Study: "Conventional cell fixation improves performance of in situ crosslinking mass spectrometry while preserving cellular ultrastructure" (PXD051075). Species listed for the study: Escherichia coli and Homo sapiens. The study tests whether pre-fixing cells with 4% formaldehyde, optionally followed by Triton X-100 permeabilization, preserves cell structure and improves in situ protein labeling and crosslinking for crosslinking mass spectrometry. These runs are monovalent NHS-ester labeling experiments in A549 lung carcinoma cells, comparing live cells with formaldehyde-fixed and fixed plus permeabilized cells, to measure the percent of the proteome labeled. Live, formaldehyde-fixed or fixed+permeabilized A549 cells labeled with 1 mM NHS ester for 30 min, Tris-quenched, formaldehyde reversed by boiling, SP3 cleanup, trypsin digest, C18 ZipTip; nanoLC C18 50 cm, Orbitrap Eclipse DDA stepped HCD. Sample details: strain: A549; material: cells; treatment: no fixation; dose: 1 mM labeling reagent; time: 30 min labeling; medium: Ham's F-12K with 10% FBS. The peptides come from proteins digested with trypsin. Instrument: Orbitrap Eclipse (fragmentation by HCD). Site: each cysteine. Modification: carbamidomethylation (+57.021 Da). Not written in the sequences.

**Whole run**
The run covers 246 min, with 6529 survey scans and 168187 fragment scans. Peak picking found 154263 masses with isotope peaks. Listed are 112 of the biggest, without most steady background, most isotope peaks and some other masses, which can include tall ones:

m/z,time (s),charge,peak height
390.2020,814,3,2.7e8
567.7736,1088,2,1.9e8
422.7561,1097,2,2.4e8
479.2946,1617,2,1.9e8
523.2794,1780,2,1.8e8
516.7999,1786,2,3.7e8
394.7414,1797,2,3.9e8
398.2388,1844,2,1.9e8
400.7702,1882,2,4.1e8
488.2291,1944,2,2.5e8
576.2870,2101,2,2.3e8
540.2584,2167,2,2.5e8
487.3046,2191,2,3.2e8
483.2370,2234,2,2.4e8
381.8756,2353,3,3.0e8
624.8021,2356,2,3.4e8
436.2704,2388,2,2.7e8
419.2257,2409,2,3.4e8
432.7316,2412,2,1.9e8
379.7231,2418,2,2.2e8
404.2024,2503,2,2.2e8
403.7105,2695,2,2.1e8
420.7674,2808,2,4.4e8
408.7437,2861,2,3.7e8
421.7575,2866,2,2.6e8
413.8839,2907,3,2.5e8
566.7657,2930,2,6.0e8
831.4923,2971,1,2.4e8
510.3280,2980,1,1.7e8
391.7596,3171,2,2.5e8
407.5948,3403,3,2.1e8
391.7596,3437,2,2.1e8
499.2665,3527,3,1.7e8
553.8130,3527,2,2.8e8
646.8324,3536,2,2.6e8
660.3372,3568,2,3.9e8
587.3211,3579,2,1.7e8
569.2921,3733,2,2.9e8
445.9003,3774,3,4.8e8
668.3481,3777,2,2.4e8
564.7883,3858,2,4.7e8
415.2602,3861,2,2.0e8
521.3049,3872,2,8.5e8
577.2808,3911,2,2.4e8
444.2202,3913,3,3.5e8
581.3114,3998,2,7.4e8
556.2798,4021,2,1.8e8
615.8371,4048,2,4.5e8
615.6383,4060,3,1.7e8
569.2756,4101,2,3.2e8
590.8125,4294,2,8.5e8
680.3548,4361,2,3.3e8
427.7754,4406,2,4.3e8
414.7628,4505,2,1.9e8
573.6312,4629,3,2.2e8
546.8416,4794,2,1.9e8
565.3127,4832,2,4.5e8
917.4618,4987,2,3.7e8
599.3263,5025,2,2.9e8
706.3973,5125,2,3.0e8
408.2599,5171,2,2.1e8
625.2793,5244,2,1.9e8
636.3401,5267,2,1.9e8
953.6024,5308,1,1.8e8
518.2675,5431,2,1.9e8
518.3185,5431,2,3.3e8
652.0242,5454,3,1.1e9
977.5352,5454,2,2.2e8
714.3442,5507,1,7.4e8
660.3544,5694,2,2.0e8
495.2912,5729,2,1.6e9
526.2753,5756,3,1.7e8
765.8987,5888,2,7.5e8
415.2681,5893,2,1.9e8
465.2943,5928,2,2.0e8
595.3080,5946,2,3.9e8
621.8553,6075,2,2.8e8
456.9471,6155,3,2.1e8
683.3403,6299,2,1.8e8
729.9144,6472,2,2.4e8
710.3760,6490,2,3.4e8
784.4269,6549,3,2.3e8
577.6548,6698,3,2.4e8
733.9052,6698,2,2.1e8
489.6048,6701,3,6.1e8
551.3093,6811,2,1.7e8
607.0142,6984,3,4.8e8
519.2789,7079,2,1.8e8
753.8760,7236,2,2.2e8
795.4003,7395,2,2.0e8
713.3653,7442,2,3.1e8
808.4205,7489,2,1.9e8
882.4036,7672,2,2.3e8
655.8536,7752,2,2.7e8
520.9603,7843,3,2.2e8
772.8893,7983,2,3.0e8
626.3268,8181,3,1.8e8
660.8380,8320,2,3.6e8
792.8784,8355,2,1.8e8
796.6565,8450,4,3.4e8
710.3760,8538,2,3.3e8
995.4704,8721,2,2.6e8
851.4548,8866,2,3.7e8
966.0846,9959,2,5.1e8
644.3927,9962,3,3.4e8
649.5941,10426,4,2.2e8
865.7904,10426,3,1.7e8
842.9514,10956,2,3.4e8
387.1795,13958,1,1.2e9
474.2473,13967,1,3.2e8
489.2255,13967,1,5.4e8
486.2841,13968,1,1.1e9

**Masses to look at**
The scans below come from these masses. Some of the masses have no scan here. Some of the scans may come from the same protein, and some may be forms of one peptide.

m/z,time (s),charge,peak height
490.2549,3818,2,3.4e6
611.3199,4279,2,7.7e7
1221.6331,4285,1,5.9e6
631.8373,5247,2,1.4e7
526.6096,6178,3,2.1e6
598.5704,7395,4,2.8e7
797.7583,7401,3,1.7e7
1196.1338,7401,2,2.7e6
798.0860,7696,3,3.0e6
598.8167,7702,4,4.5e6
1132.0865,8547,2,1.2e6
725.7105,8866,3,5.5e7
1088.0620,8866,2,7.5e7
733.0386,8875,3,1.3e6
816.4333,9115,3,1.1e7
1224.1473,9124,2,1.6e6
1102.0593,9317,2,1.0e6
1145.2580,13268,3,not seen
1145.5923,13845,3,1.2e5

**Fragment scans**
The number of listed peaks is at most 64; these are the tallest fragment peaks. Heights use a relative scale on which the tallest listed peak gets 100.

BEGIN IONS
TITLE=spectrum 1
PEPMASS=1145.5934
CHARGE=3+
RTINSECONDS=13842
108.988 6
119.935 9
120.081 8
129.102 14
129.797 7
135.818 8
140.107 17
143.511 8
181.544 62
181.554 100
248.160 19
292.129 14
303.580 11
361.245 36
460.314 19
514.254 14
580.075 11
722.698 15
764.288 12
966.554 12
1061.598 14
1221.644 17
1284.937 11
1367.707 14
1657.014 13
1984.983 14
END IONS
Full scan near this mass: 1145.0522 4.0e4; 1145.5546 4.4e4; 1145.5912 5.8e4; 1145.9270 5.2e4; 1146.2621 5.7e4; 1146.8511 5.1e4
Annotation: [(248.160, "y2 +TK"), (361.245, "y3 +L"), (460.314, "y4 +V"), (1061.598, "y10"), (1221.644, "y11 +C"), (1367.707, "b14"), (129.102, "y1-H2O"), (514.254, "internal PITSD"), (120.081, "immonium F")]
Likeliest peptide: LAPITSDPTEATAVGAVEASFK[Propionyl]CCSGAIIVLTK via the M+1 peak, toss-up, 40%

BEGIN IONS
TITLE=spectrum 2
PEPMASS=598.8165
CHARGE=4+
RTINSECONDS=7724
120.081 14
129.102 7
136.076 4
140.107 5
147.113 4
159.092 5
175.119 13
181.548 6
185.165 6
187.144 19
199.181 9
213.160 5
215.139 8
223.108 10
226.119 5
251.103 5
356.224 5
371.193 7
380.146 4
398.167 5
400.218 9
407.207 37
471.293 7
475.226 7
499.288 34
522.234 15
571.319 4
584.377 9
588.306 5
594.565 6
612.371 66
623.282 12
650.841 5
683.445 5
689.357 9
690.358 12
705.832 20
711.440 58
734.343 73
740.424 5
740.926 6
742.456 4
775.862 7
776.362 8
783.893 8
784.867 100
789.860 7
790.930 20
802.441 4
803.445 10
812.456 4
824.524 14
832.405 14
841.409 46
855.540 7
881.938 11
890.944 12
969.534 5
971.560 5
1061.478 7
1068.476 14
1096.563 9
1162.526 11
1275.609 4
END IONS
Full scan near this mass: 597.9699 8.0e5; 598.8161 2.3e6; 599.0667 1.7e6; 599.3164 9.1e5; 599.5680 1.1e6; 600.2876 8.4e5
Annotation: [(175.119, "y1 +R"), (407.207, "y3 +TM"), (522.234, "y4 +N[Deamidated]"), (623.282, "y5 +T"), (1068.476, "y10"), (705.832, "y12++ +WR"), (734.343, "y13++ +G"), (784.867, "y14++ +T"), (841.409, "y15++ +L"), (890.944, "y16++ +V"), (400.218, "b4"), (499.288, "b5 +V"), (612.371, "b6 +I"), (711.440, "b7 +V"), (356.224, "b7++"), (824.524, "b8 +L"), (775.862, "y14-H2O++"), (832.405, "y15-H2O++"), (881.938, "y16-H2O++"), (803.445, "b16-NH3++"), (471.293, "a5"), (584.377, "a6"), (683.445, "a7"), (594.565, "p-NH3++++"), (185.165, "internal VI-CO"), (187.144, "internal LT-CO"), (213.160, "internal VI"), (215.139, "internal LT"), (371.193, "internal GDVV"), (120.081, "immonium F"), (159.092, "immonium W"), (776.362, "y14-H2O++ M+1")]
Likeliest peptide: KGDVVIVLTGWRPGSGFTN[Deamidated]TMR, near certain, 99%

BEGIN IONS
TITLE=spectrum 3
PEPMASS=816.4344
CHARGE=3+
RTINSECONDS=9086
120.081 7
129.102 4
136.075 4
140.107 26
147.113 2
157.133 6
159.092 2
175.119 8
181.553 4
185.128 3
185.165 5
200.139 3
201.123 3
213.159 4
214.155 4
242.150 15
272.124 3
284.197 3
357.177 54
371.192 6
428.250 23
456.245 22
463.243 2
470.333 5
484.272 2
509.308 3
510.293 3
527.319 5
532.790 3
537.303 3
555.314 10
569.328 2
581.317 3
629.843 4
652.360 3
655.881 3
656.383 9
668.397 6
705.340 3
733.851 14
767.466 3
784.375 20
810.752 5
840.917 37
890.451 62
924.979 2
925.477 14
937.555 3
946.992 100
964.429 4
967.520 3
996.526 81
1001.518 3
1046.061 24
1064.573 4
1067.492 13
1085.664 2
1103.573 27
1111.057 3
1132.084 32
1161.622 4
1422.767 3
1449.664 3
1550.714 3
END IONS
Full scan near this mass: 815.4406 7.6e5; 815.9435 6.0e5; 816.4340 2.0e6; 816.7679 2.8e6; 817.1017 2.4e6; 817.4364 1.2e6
Annotation: [(175.119, "y1 +R"), (1067.492, "y10"), (705.340, "y12++ +WR"), (733.851, "y13++ +G"), (784.375, "y14++ +T"), (840.917, "y15++ +L"), (890.451, "y16++ +V"), (946.992, "y17++ +I"), (996.526, "y18++ +V"), (1046.061, "y19++ +V"), (1103.573, "y20++ +D"), (1132.084, "y21++ +G"), (242.150, "b2 +K[Propionyl]G"), (357.177, "b3 +D"), (456.245, "b4 +V"), (555.314, "b5 +V"), (668.397, "b6 +I"), (767.466, "b7 +V"), (1449.664, "y13-NH3"), (1550.714, "y14-NH3"), (537.303, "b5-H2O"), (157.133, "a1"), (214.155, "a2"), (428.250, "a4"), (527.319, "a5"), (810.752, "p-NH3+++"), (185.165, "internal VI-CO"), (213.159, "internal VI"), (272.124, "internal GDV"), (371.192, "internal GDVV"), (120.081, "immonium F"), (159.092, "immonium W")]
Likeliest peptide: K[Propionyl]GDVVIVLTGWRPGSGFTNTMR, very likely, 90%

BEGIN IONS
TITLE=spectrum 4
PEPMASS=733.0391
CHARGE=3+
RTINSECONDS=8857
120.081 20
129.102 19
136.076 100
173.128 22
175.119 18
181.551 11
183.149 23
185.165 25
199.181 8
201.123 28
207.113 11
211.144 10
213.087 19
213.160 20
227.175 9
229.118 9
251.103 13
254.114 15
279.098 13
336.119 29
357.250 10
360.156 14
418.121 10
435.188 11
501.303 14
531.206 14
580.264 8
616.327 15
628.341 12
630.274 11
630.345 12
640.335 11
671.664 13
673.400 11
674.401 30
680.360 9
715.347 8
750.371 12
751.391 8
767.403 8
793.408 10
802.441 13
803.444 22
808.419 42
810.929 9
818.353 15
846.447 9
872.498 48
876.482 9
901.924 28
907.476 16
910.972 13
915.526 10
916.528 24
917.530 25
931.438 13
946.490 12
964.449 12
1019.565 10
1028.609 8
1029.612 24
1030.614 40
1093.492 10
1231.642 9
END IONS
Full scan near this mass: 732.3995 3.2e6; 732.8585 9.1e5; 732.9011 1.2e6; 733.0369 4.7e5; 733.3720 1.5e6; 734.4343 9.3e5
Annotation: [(680.360, "y6"), (751.391, "y7 +A"), (808.419, "y8 +G"), (750.371, "y15++"), (901.924, "y18++ +TSD"), (671.664, "y20+++ +PI"), (129.102, "y1-H2O"), (120.081, "immonium F")]
Likeliest peptide: LAPITSDPTEATAVGAVEASFK plus a sodium ion in place of a proton (+21.982 Da), site not determined, toss-up, 40%

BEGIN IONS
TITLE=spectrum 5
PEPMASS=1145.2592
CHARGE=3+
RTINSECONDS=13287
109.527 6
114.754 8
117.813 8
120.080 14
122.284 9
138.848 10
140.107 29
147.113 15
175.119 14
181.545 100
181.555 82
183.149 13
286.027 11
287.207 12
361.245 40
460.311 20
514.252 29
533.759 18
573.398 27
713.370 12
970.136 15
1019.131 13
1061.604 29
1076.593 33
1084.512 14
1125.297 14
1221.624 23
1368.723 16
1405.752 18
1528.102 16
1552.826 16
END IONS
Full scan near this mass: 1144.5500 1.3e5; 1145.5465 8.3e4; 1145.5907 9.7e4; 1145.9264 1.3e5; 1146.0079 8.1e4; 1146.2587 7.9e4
Annotation: [(147.113, "y1 +K"), (361.245, "y3 +LT"), (460.311, "y4 +V"), (573.398, "y5 +I"), (287.207, "y5++"), (1061.604, "y10"), (1221.624, "y11 +C"), (1405.752, "y12 +K[Propionyl]"), (1552.826, "y13 +F"), (1368.723, "y26++"), (514.252, "internal PITSD"), (120.080, "immonium F")]
Likeliest peptide: LAPITSDPTEATAVGAVEASFK[Propionyl]CCSGAIIVLTK, toss-up, 40%

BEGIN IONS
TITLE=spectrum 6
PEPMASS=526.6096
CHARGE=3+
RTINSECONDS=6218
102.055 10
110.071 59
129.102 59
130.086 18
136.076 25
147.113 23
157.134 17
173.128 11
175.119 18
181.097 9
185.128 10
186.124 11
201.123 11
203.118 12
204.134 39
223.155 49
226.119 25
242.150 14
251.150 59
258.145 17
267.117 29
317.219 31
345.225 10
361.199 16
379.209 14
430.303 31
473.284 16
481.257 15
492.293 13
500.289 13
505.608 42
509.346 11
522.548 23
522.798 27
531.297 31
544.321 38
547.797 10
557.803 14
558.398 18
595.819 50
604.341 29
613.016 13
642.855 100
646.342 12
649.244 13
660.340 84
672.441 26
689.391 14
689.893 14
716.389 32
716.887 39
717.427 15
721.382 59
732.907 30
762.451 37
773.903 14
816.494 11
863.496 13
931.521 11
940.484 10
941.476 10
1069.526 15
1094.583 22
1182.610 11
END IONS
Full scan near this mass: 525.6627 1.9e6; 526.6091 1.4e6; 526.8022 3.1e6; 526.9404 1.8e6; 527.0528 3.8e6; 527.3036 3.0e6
Annotation: [(175.119, "y1 +R"), (604.341, "y5"), (717.427, "y6 +L"), (816.494, "y7 +V"), (649.244, "b6")]
Likeliest peptide: CCSGAIIVLTK[Propionyl]SGR, long shot, 35%; ALGVSNFSHFQIEK via the M+1 peak, long shot, 5%
More than one peptide fits the precursor and some of the fragments.

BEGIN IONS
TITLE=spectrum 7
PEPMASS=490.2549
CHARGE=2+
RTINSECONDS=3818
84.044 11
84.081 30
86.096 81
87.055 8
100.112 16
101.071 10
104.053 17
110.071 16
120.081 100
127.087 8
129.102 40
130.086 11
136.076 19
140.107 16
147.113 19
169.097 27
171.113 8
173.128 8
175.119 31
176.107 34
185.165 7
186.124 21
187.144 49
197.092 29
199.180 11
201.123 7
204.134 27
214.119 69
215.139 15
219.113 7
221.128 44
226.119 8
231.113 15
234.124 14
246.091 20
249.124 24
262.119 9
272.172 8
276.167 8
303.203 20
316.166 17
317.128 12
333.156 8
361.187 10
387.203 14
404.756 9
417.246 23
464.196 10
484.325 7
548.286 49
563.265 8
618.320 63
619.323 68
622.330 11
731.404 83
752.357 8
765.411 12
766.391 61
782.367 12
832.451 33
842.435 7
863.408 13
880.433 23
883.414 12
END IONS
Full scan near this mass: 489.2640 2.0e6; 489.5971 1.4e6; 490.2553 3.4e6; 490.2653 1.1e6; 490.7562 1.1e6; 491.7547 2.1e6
Annotation: [(147.113, "y1 +K"), (204.134, "y2 +G"), (303.203, "y3 +V"), (417.246, "y4 +N"), (548.286, "y5 +M"), (619.323, "y6 +A"), (766.391, "y7 +F"), (880.433, "y8 +N"), (214.119, "b2 +VN"), (361.187, "b3 +F"), (563.265, "b5 +AM"), (129.102, "y1-H2O"), (130.086, "y1-NH3"), (863.408, "y8-NH3"), (197.092, "b2-NH3"), (186.124, "a2"), (317.128, "internal AMN"), (333.156, "internal NFA"), (464.196, "internal NFAM"), (84.081, "immonium K-NH3"), (87.055, "immonium N"), (104.053, "immonium M"), (120.081, "immonium F")]
Likeliest peptide: VNFAMNVGK, near certain, 99%

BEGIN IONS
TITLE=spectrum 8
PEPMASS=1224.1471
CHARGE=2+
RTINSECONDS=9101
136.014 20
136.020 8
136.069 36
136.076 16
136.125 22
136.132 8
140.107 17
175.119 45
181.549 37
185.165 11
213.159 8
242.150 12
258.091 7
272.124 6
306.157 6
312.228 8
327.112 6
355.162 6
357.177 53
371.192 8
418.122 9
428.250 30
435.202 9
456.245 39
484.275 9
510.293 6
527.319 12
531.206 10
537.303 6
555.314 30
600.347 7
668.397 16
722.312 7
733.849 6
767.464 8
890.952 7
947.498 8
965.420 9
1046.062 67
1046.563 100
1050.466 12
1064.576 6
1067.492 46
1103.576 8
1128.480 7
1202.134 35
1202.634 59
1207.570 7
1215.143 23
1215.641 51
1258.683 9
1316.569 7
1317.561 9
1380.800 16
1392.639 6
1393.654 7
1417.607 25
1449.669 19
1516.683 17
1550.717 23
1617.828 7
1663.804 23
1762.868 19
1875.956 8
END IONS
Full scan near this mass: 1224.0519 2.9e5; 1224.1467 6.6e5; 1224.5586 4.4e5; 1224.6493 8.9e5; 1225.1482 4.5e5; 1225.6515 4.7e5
Annotation: [(175.119, "y1 +R"), (306.157, "y2 +M"), (1067.492, "y10"), (733.849, "y13++ +GWR"), (1046.062, "y19++"), (1103.576, "y20++ +D"), (242.150, "b2 +K[Propionyl]G"), (357.177, "b3 +D"), (456.245, "b4 +V"), (555.314, "b5 +V"), (668.397, "b6 +I"), (767.464, "b7 +V"), (1380.800, "b12"), (1050.466, "y10-NH3"), (1392.639, "y12-NH3"), (1449.669, "y13-NH3"), (1550.717, "y14-NH3"), (1663.804, "y15-NH3"), (1762.868, "y16-NH3"), (1875.956, "y17-NH3"), (537.303, "b5-H2O"), (428.250, "a4"), (527.319, "a5"), (1215.143, "p-H2O++"), (1215.641, "p-NH3++"), (185.165, "internal VI-CO"), (213.159, "internal VI"), (272.124, "internal GDV"), (312.228, "internal VVI"), (371.192, "internal GDVV"), (1046.563, "y19++ M+1"), (1393.654, "y12-NH3 M+1")]
Likeliest peptide: K[Propionyl]GDVVIVLTGWRPGSGFTNTMR, toss-up, 40%

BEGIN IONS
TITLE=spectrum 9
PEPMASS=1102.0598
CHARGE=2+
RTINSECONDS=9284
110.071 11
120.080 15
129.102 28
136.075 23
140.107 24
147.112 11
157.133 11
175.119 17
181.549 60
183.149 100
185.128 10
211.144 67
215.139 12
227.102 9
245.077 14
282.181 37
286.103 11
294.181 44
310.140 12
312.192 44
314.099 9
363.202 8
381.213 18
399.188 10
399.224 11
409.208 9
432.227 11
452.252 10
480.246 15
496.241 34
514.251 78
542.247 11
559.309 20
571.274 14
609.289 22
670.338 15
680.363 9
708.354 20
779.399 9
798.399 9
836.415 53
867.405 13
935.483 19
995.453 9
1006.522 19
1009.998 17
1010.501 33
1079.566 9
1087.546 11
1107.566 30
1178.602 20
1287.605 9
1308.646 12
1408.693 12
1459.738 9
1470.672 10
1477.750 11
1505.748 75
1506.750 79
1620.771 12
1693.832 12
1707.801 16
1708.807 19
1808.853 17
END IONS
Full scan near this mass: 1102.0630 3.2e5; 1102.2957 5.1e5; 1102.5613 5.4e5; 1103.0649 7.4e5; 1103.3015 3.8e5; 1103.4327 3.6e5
Annotation: [(147.112, "y1 +K"), (294.181, "y2 +F"), (409.208, "y3 +S[Formyl]"), (480.246, "y4 +A"), (609.289, "y5 +E"), (708.354, "y6 +V"), (779.399, "y7 +A"), (836.415, "y8 +G"), (935.483, "y9 +V"), (1006.522, "y10 +A"), (1107.566, "y11 +T"), (1178.602, "y12 +A"), (1408.693, "y14 +TE"), (1505.748, "y15 +P"), (1620.771, "y16 +D"), (1707.801, "y17 +S"), (1808.853, "y18 +T"), (1009.998, "y20++ +PI"), (185.128, "b2 +LA"), (282.181, "b3 +P"), (129.102, "y1-H2O"), (680.363, "b7-H2O"), (1477.750, "b16-H2O"), (157.133, "a2"), (312.192, "internal PIT"), (399.188, "internal PTEA"), (399.224, "internal PITS"), (514.251, "internal PITSD"), (571.274, "internal PTEATA"), (120.080, "immonium F"), (1010.501, "y20++ M+1"), (1506.750, "y15 M+1"), (1708.807, "y17 M+1")]
Likeliest peptide: LAPITSDPTEATAVGAVEAS[Formyl]FK, likely, 75%

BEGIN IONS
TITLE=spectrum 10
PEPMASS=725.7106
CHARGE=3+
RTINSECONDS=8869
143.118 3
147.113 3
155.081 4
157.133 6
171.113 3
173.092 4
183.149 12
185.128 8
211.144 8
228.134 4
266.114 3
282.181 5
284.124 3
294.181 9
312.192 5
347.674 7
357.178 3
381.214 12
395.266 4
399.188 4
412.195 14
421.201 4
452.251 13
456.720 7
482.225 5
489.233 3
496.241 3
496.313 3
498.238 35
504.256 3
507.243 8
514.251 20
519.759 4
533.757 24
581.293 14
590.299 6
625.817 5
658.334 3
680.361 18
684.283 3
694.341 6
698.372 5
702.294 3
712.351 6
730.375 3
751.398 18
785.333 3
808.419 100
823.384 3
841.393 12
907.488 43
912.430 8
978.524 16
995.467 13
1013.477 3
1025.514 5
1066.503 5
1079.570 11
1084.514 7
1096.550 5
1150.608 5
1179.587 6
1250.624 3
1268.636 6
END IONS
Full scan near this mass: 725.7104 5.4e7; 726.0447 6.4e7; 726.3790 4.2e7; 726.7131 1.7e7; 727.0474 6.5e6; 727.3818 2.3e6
Annotation: [(147.113, "y1 +K"), (294.181, "y2 +F"), (381.214, "y3 +S"), (452.251, "y4 +A"), (581.293, "y5 +E"), (680.361, "y6 +V"), (751.398, "y7 +A"), (808.419, "y8 +G"), (907.488, "y9 +V"), (978.524, "y10 +A"), (1079.570, "y11 +T"), (1150.608, "y12 +A"), (185.128, "b2 +LA"), (282.181, "b3 +P"), (395.266, "b4 +I"), (496.313, "b5 +T"), (698.372, "b7 +SD"), (1025.514, "b10 +PTE"), (1096.550, "b11 +A"), (1268.636, "b13 +TA"), (730.375, "y15-H2O++"), (1179.587, "b12-H2O"), (1250.624, "b13-H2O"), (157.133, "a2"), (143.118, "internal AV-CO"), (155.081, "internal AT-H2O"), (171.113, "internal AV"), (173.092, "internal AT"), (183.149, "internal PI-CO"), (211.144, "internal PI"), (228.134, "internal AVG"), (312.192, "internal PIT"), (357.178, "internal GAVE"), (399.188, "internal PTEA"), (514.251, "internal PITSD")]
Likeliest peptide: LAPITSDPTEATAVGAVEASFK, near certain, 99%

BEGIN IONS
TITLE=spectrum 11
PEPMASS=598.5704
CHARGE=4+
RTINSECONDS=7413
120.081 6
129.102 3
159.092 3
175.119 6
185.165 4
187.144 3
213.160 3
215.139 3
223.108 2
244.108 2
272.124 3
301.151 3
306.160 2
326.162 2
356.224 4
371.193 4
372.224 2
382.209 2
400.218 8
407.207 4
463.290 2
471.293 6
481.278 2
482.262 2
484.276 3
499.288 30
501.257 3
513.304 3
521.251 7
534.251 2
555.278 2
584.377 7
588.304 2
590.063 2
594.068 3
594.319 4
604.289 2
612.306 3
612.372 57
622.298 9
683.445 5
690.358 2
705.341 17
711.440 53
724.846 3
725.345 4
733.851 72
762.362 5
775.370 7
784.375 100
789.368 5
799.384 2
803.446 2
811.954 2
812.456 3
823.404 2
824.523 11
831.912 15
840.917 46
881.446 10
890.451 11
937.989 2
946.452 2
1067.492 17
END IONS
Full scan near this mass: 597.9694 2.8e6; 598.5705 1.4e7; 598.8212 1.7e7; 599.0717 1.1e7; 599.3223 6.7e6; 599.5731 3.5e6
Against scan 2, this peptide measures about 0.98 Da lighter. Shared peaks include scan 2's b4, b5, b6, b7, b7++, b8, y1 and y3. Shifted by that mass, divided by the ion's charge: scan 2's y4 to 521.251, y5 to 622.298, y10 to 1067.492, y12++ to 705.341, y13++ to 733.851.
Annotation: [(175.119, "y1 +R"), (306.160, "y2 +M"), (407.207, "y3 +T"), (521.251, "y4 +N"), (622.298, "y5 +T"), (1067.492, "y10"), (534.251, "y10++"), (612.306, "y11++ +R"), (705.341, "y12++ +W"), (733.851, "y13++ +G"), (784.375, "y14++ +T"), (840.917, "y15++ +L"), (890.451, "y16++ +V"), (301.151, "b3 +KGD"), (400.218, "b4 +V"), (499.288, "b5 +V"), (612.372, "b6 +I"), (711.440, "b7 +V"), (356.224, "b7++"), (824.523, "b8 +L"), (463.290, "b9++ +T"), (811.954, "b16++"), (604.289, "y5-H2O"), (724.846, "y13-H2O++"), (725.345, "y13-NH3++"), (775.370, "y14-H2O++"), (831.912, "y15-H2O++"), (881.446, "y16-H2O++"), (937.989, "y17-H2O++"), (382.209, "b4-H2O"), (481.278, "b5-H2O"), (482.262, "b5-NH3"), (803.446, "b16-NH3++"), (372.224, "a4"), (471.293, "a5"), (584.377, "a6"), (683.445, "a7"), (594.068, "p-H2O++++"), (594.319, "p-NH3++++"), (185.165, "internal VI-CO"), (187.144, "internal LT-CO"), (213.160, "internal VI"), (215.139, "internal LT"), (244.108, "internal GW"), (272.124, "internal GDV"), (371.193, "internal GDVV"), (501.257, "internal TGWR"), (120.081, "immonium F"), (159.092, "immonium W"), (812.456, "b16++ M+1")]
Likeliest peptide: KGDVVIVLTGWRPGSGFTNTMR, near certain, 99%

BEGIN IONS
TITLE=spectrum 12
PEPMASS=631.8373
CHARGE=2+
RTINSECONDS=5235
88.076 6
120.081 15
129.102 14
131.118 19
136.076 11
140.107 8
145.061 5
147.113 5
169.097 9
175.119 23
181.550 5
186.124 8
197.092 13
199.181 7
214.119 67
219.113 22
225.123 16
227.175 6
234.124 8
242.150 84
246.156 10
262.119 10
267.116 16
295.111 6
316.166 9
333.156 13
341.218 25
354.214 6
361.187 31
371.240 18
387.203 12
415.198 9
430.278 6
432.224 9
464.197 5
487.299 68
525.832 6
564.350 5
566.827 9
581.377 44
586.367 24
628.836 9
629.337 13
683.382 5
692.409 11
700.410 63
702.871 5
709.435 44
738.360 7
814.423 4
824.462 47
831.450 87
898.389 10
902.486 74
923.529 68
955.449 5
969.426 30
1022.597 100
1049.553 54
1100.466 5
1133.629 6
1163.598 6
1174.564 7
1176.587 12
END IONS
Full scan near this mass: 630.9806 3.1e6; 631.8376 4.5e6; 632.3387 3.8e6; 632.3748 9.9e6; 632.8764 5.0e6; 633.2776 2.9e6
Compared with scan 7, this peptide measures about 283.16 Da heavier. The peaks in common include scan 7's b2 and b3. Shifted by that mass: that scan's y1 to 430.278 (y3 here), y2 to 487.299 (y4 here), y3 to 586.367 (y5 here), y4 to 700.410 (y6 here), y5 to 831.450 (y7 here).
Annotation: [(175.119, "y1 +R"), (246.156, "y2 +A"), (430.278, "y3 +K[Propionyl]"), (487.299, "y4 +G"), (586.367, "y5 +V"), (700.410, "y6 +N"), (831.450, "y7 +M"), (902.486, "y8 +A"), (1049.553, "y9 +F"), (1163.598, "y10 +N"), (214.119, "b2 +VN"), (361.187, "b3 +F"), (432.224, "b4 +A"), (683.382, "y6-NH3"), (814.423, "y7-NH3"), (197.092, "b2-NH3"), (415.198, "b4-NH3"), (186.124, "a2"), (219.113, "internal FA"), (234.124, "internal NF-CO"), (242.150, "internal GK[Propionyl]"), (262.119, "internal NF"), (333.156, "internal NFA"), (341.218, "internal VGK[Propionyl]"), (464.197, "internal NFAM"), (120.081, "immonium F")]
Likeliest peptide: VNFAMNVGK[Propionyl]AR, very likely, 90%

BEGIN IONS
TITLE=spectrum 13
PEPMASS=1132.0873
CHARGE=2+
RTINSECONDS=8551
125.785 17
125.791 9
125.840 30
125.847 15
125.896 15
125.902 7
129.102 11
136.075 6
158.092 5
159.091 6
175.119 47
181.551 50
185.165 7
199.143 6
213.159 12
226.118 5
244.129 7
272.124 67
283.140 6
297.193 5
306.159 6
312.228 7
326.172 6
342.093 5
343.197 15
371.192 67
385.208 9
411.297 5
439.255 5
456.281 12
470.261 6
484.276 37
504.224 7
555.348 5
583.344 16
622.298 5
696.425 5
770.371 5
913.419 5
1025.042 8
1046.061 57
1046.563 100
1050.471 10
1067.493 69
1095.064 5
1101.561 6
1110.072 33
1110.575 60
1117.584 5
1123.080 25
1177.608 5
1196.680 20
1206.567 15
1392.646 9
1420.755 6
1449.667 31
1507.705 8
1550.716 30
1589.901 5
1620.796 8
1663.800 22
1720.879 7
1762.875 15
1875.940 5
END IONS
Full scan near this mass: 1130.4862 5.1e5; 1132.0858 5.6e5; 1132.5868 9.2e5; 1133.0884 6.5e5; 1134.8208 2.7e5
Relative to scan 11, this peptide measures about 128.09 Da lighter. Recurring here: scan 11's y1, y2, y5 and y10. Moved by the same mass: scan 11's b4 to 272.124 (b3 here), b5 to 371.192 (b4 here), b6 to 484.276 (b5 here), b7 to 583.344 (b6 here), b8 to 696.425 (b7 here).
Annotation: [(175.119, "y1 +R"), (306.159, "y2 +M"), (622.298, "y5 +TNT"), (913.419, "y8 +SGF"), (1067.493, "y10 +PG"), (1046.061, "y19++"), (272.124, "b3 +GDV"), (371.192, "b4 +V"), (484.276, "b5 +I"), (583.344, "b6 +V"), (696.425, "b7 +L"), (1196.680, "b11"), (158.092, "y1-NH3"), (504.224, "y4-NH3"), (1050.471, "y10-NH3"), (1206.567, "y11-NH3"), (1392.646, "y12-NH3"), (1449.667, "y13-NH3"), (1550.716, "y14-NH3"), (1663.800, "y15-NH3"), (1762.875, "y16-NH3"), (1875.940, "y17-NH3"), (1095.064, "y20-NH3++"), (1420.755, "b14-NH3"), (244.129, "a3"), (343.197, "a4"), (456.281, "a5"), (555.348, "a6"), (1123.080, "p-H2O++"), (185.165, "internal VI-CO"), (199.143, "internal VV"), (213.159, "internal VI"), (312.228, "internal VVI"), (411.297, "internal VVIV"), (159.091, "immonium W"), (1046.563, "y19++ M+1")]
Likeliest peptide: GDVVIVLTGWRPGSGFTNTMR, near certain, 99%

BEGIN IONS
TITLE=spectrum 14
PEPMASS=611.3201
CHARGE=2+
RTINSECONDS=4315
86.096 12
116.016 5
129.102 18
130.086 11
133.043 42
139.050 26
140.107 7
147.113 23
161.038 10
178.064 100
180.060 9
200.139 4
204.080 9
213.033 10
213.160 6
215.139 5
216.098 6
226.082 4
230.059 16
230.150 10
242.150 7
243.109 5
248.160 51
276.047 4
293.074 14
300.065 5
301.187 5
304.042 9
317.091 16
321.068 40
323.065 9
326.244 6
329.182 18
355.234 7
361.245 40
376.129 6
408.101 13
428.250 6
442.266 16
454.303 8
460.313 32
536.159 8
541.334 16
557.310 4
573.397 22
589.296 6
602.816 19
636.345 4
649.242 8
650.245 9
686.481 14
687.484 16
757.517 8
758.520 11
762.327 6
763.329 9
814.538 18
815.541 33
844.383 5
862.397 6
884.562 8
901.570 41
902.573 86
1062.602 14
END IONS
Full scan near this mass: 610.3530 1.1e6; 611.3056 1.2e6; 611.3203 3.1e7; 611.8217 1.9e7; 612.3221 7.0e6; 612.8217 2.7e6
Annotation: [(147.113, "y1 +K"), (248.160, "y2 +T"), (361.245, "y3 +L"), (460.313, "y4 +V"), (573.397, "y5 +I"), (686.481, "y6 +I"), (757.517, "y7 +A"), (814.538, "y8 +G"), (901.570, "y9 +S"), (321.068, "b2 +CC"), (408.101, "b3 +S"), (536.159, "b5 +GA"), (649.242, "b6 +I"), (762.327, "b7 +I"), (129.102, "y1-H2O"), (130.086, "y1-NH3"), (230.150, "y2-H2O"), (133.043, "a1"), (293.074, "a2"), (213.160, "internal IV"), (215.139, "internal LT"), (216.098, "internal SGA"), (242.150, "internal GAI"), (326.244, "internal IIV"), (329.182, "internal SGAI"), (355.234, "internal GAII"), (376.129, "internal CSGA"), (86.096, "immonium L/I")]
Likeliest peptide: CCSGAIIVLTK, near certain, 99%

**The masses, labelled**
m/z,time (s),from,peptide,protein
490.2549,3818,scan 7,VNFAMNVGK,PKM
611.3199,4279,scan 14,CCSGAIIVLTK,PKM
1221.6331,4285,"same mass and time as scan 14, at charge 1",CCSGAIIVLTK,PKM
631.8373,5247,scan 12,VNFAMNVGK[Propionyl]AR,PKM
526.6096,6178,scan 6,CCSGAIIVLTK[Propionyl]SGR (only a guess),"PKM, if the peptide is right"
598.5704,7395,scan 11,KGDVVIVLTGWRPGSGFTNTMR,PKM
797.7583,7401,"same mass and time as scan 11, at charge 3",KGDVVIVLTGWRPGSGFTNTMR,PKM
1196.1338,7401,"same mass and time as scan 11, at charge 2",KGDVVIVLTGWRPGSGFTNTMR,PKM
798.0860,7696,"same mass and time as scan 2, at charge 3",KGDVVIVLTGWRPGSGFTN[Deamidated]TMR,PKM
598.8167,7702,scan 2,KGDVVIVLTGWRPGSGFTN[Deamidated]TMR,PKM
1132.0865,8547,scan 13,GDVVIVLTGWRPGSGFTNTMR,PKM
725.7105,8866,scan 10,LAPITSDPTEATAVGAVEASFK,PKM
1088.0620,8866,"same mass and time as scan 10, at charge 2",LAPITSDPTEATAVGAVEASFK,PKM
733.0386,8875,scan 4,LAPITSDPTEATAVGAVEASFK with a sodium ion in place of a proton (+21.982 Da); the site is not settled (only a guess),"PKM, if the peptide is right"
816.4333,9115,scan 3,K[Propionyl]GDVVIVLTGWRPGSGFTNTMR,PKM
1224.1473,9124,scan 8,K[Propionyl]GDVVIVLTGWRPGSGFTNTMR (only a guess),"PKM, if the peptide is right"
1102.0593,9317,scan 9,LAPITSDPTEATAVGAVEAS[Formyl]FK (uncertain),"PKM, if the peptide is right"
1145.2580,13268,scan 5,LAPITSDPTEATAVGAVEASFK[Propionyl]CCSGAIIVLTK (only a guess),"PKM, if the peptide is right"
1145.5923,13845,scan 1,LAPITSDPTEATAVGAVEASFK[Propionyl]CCSGAIIVLTK via the M+1 peak (only a guess),"PKM, if the peptide is right"

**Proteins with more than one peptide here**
- Scans 2, 3, 7, 10, 11, 12, 13 and 14: 6 peptides of Pyruvate kinase PKM (PKM, P14618). These scans cover residues 401-433, 490-500 and 505-526 of its 531 residues. Scans 1, 4, 5, 6, 8 and 9 may belong here too.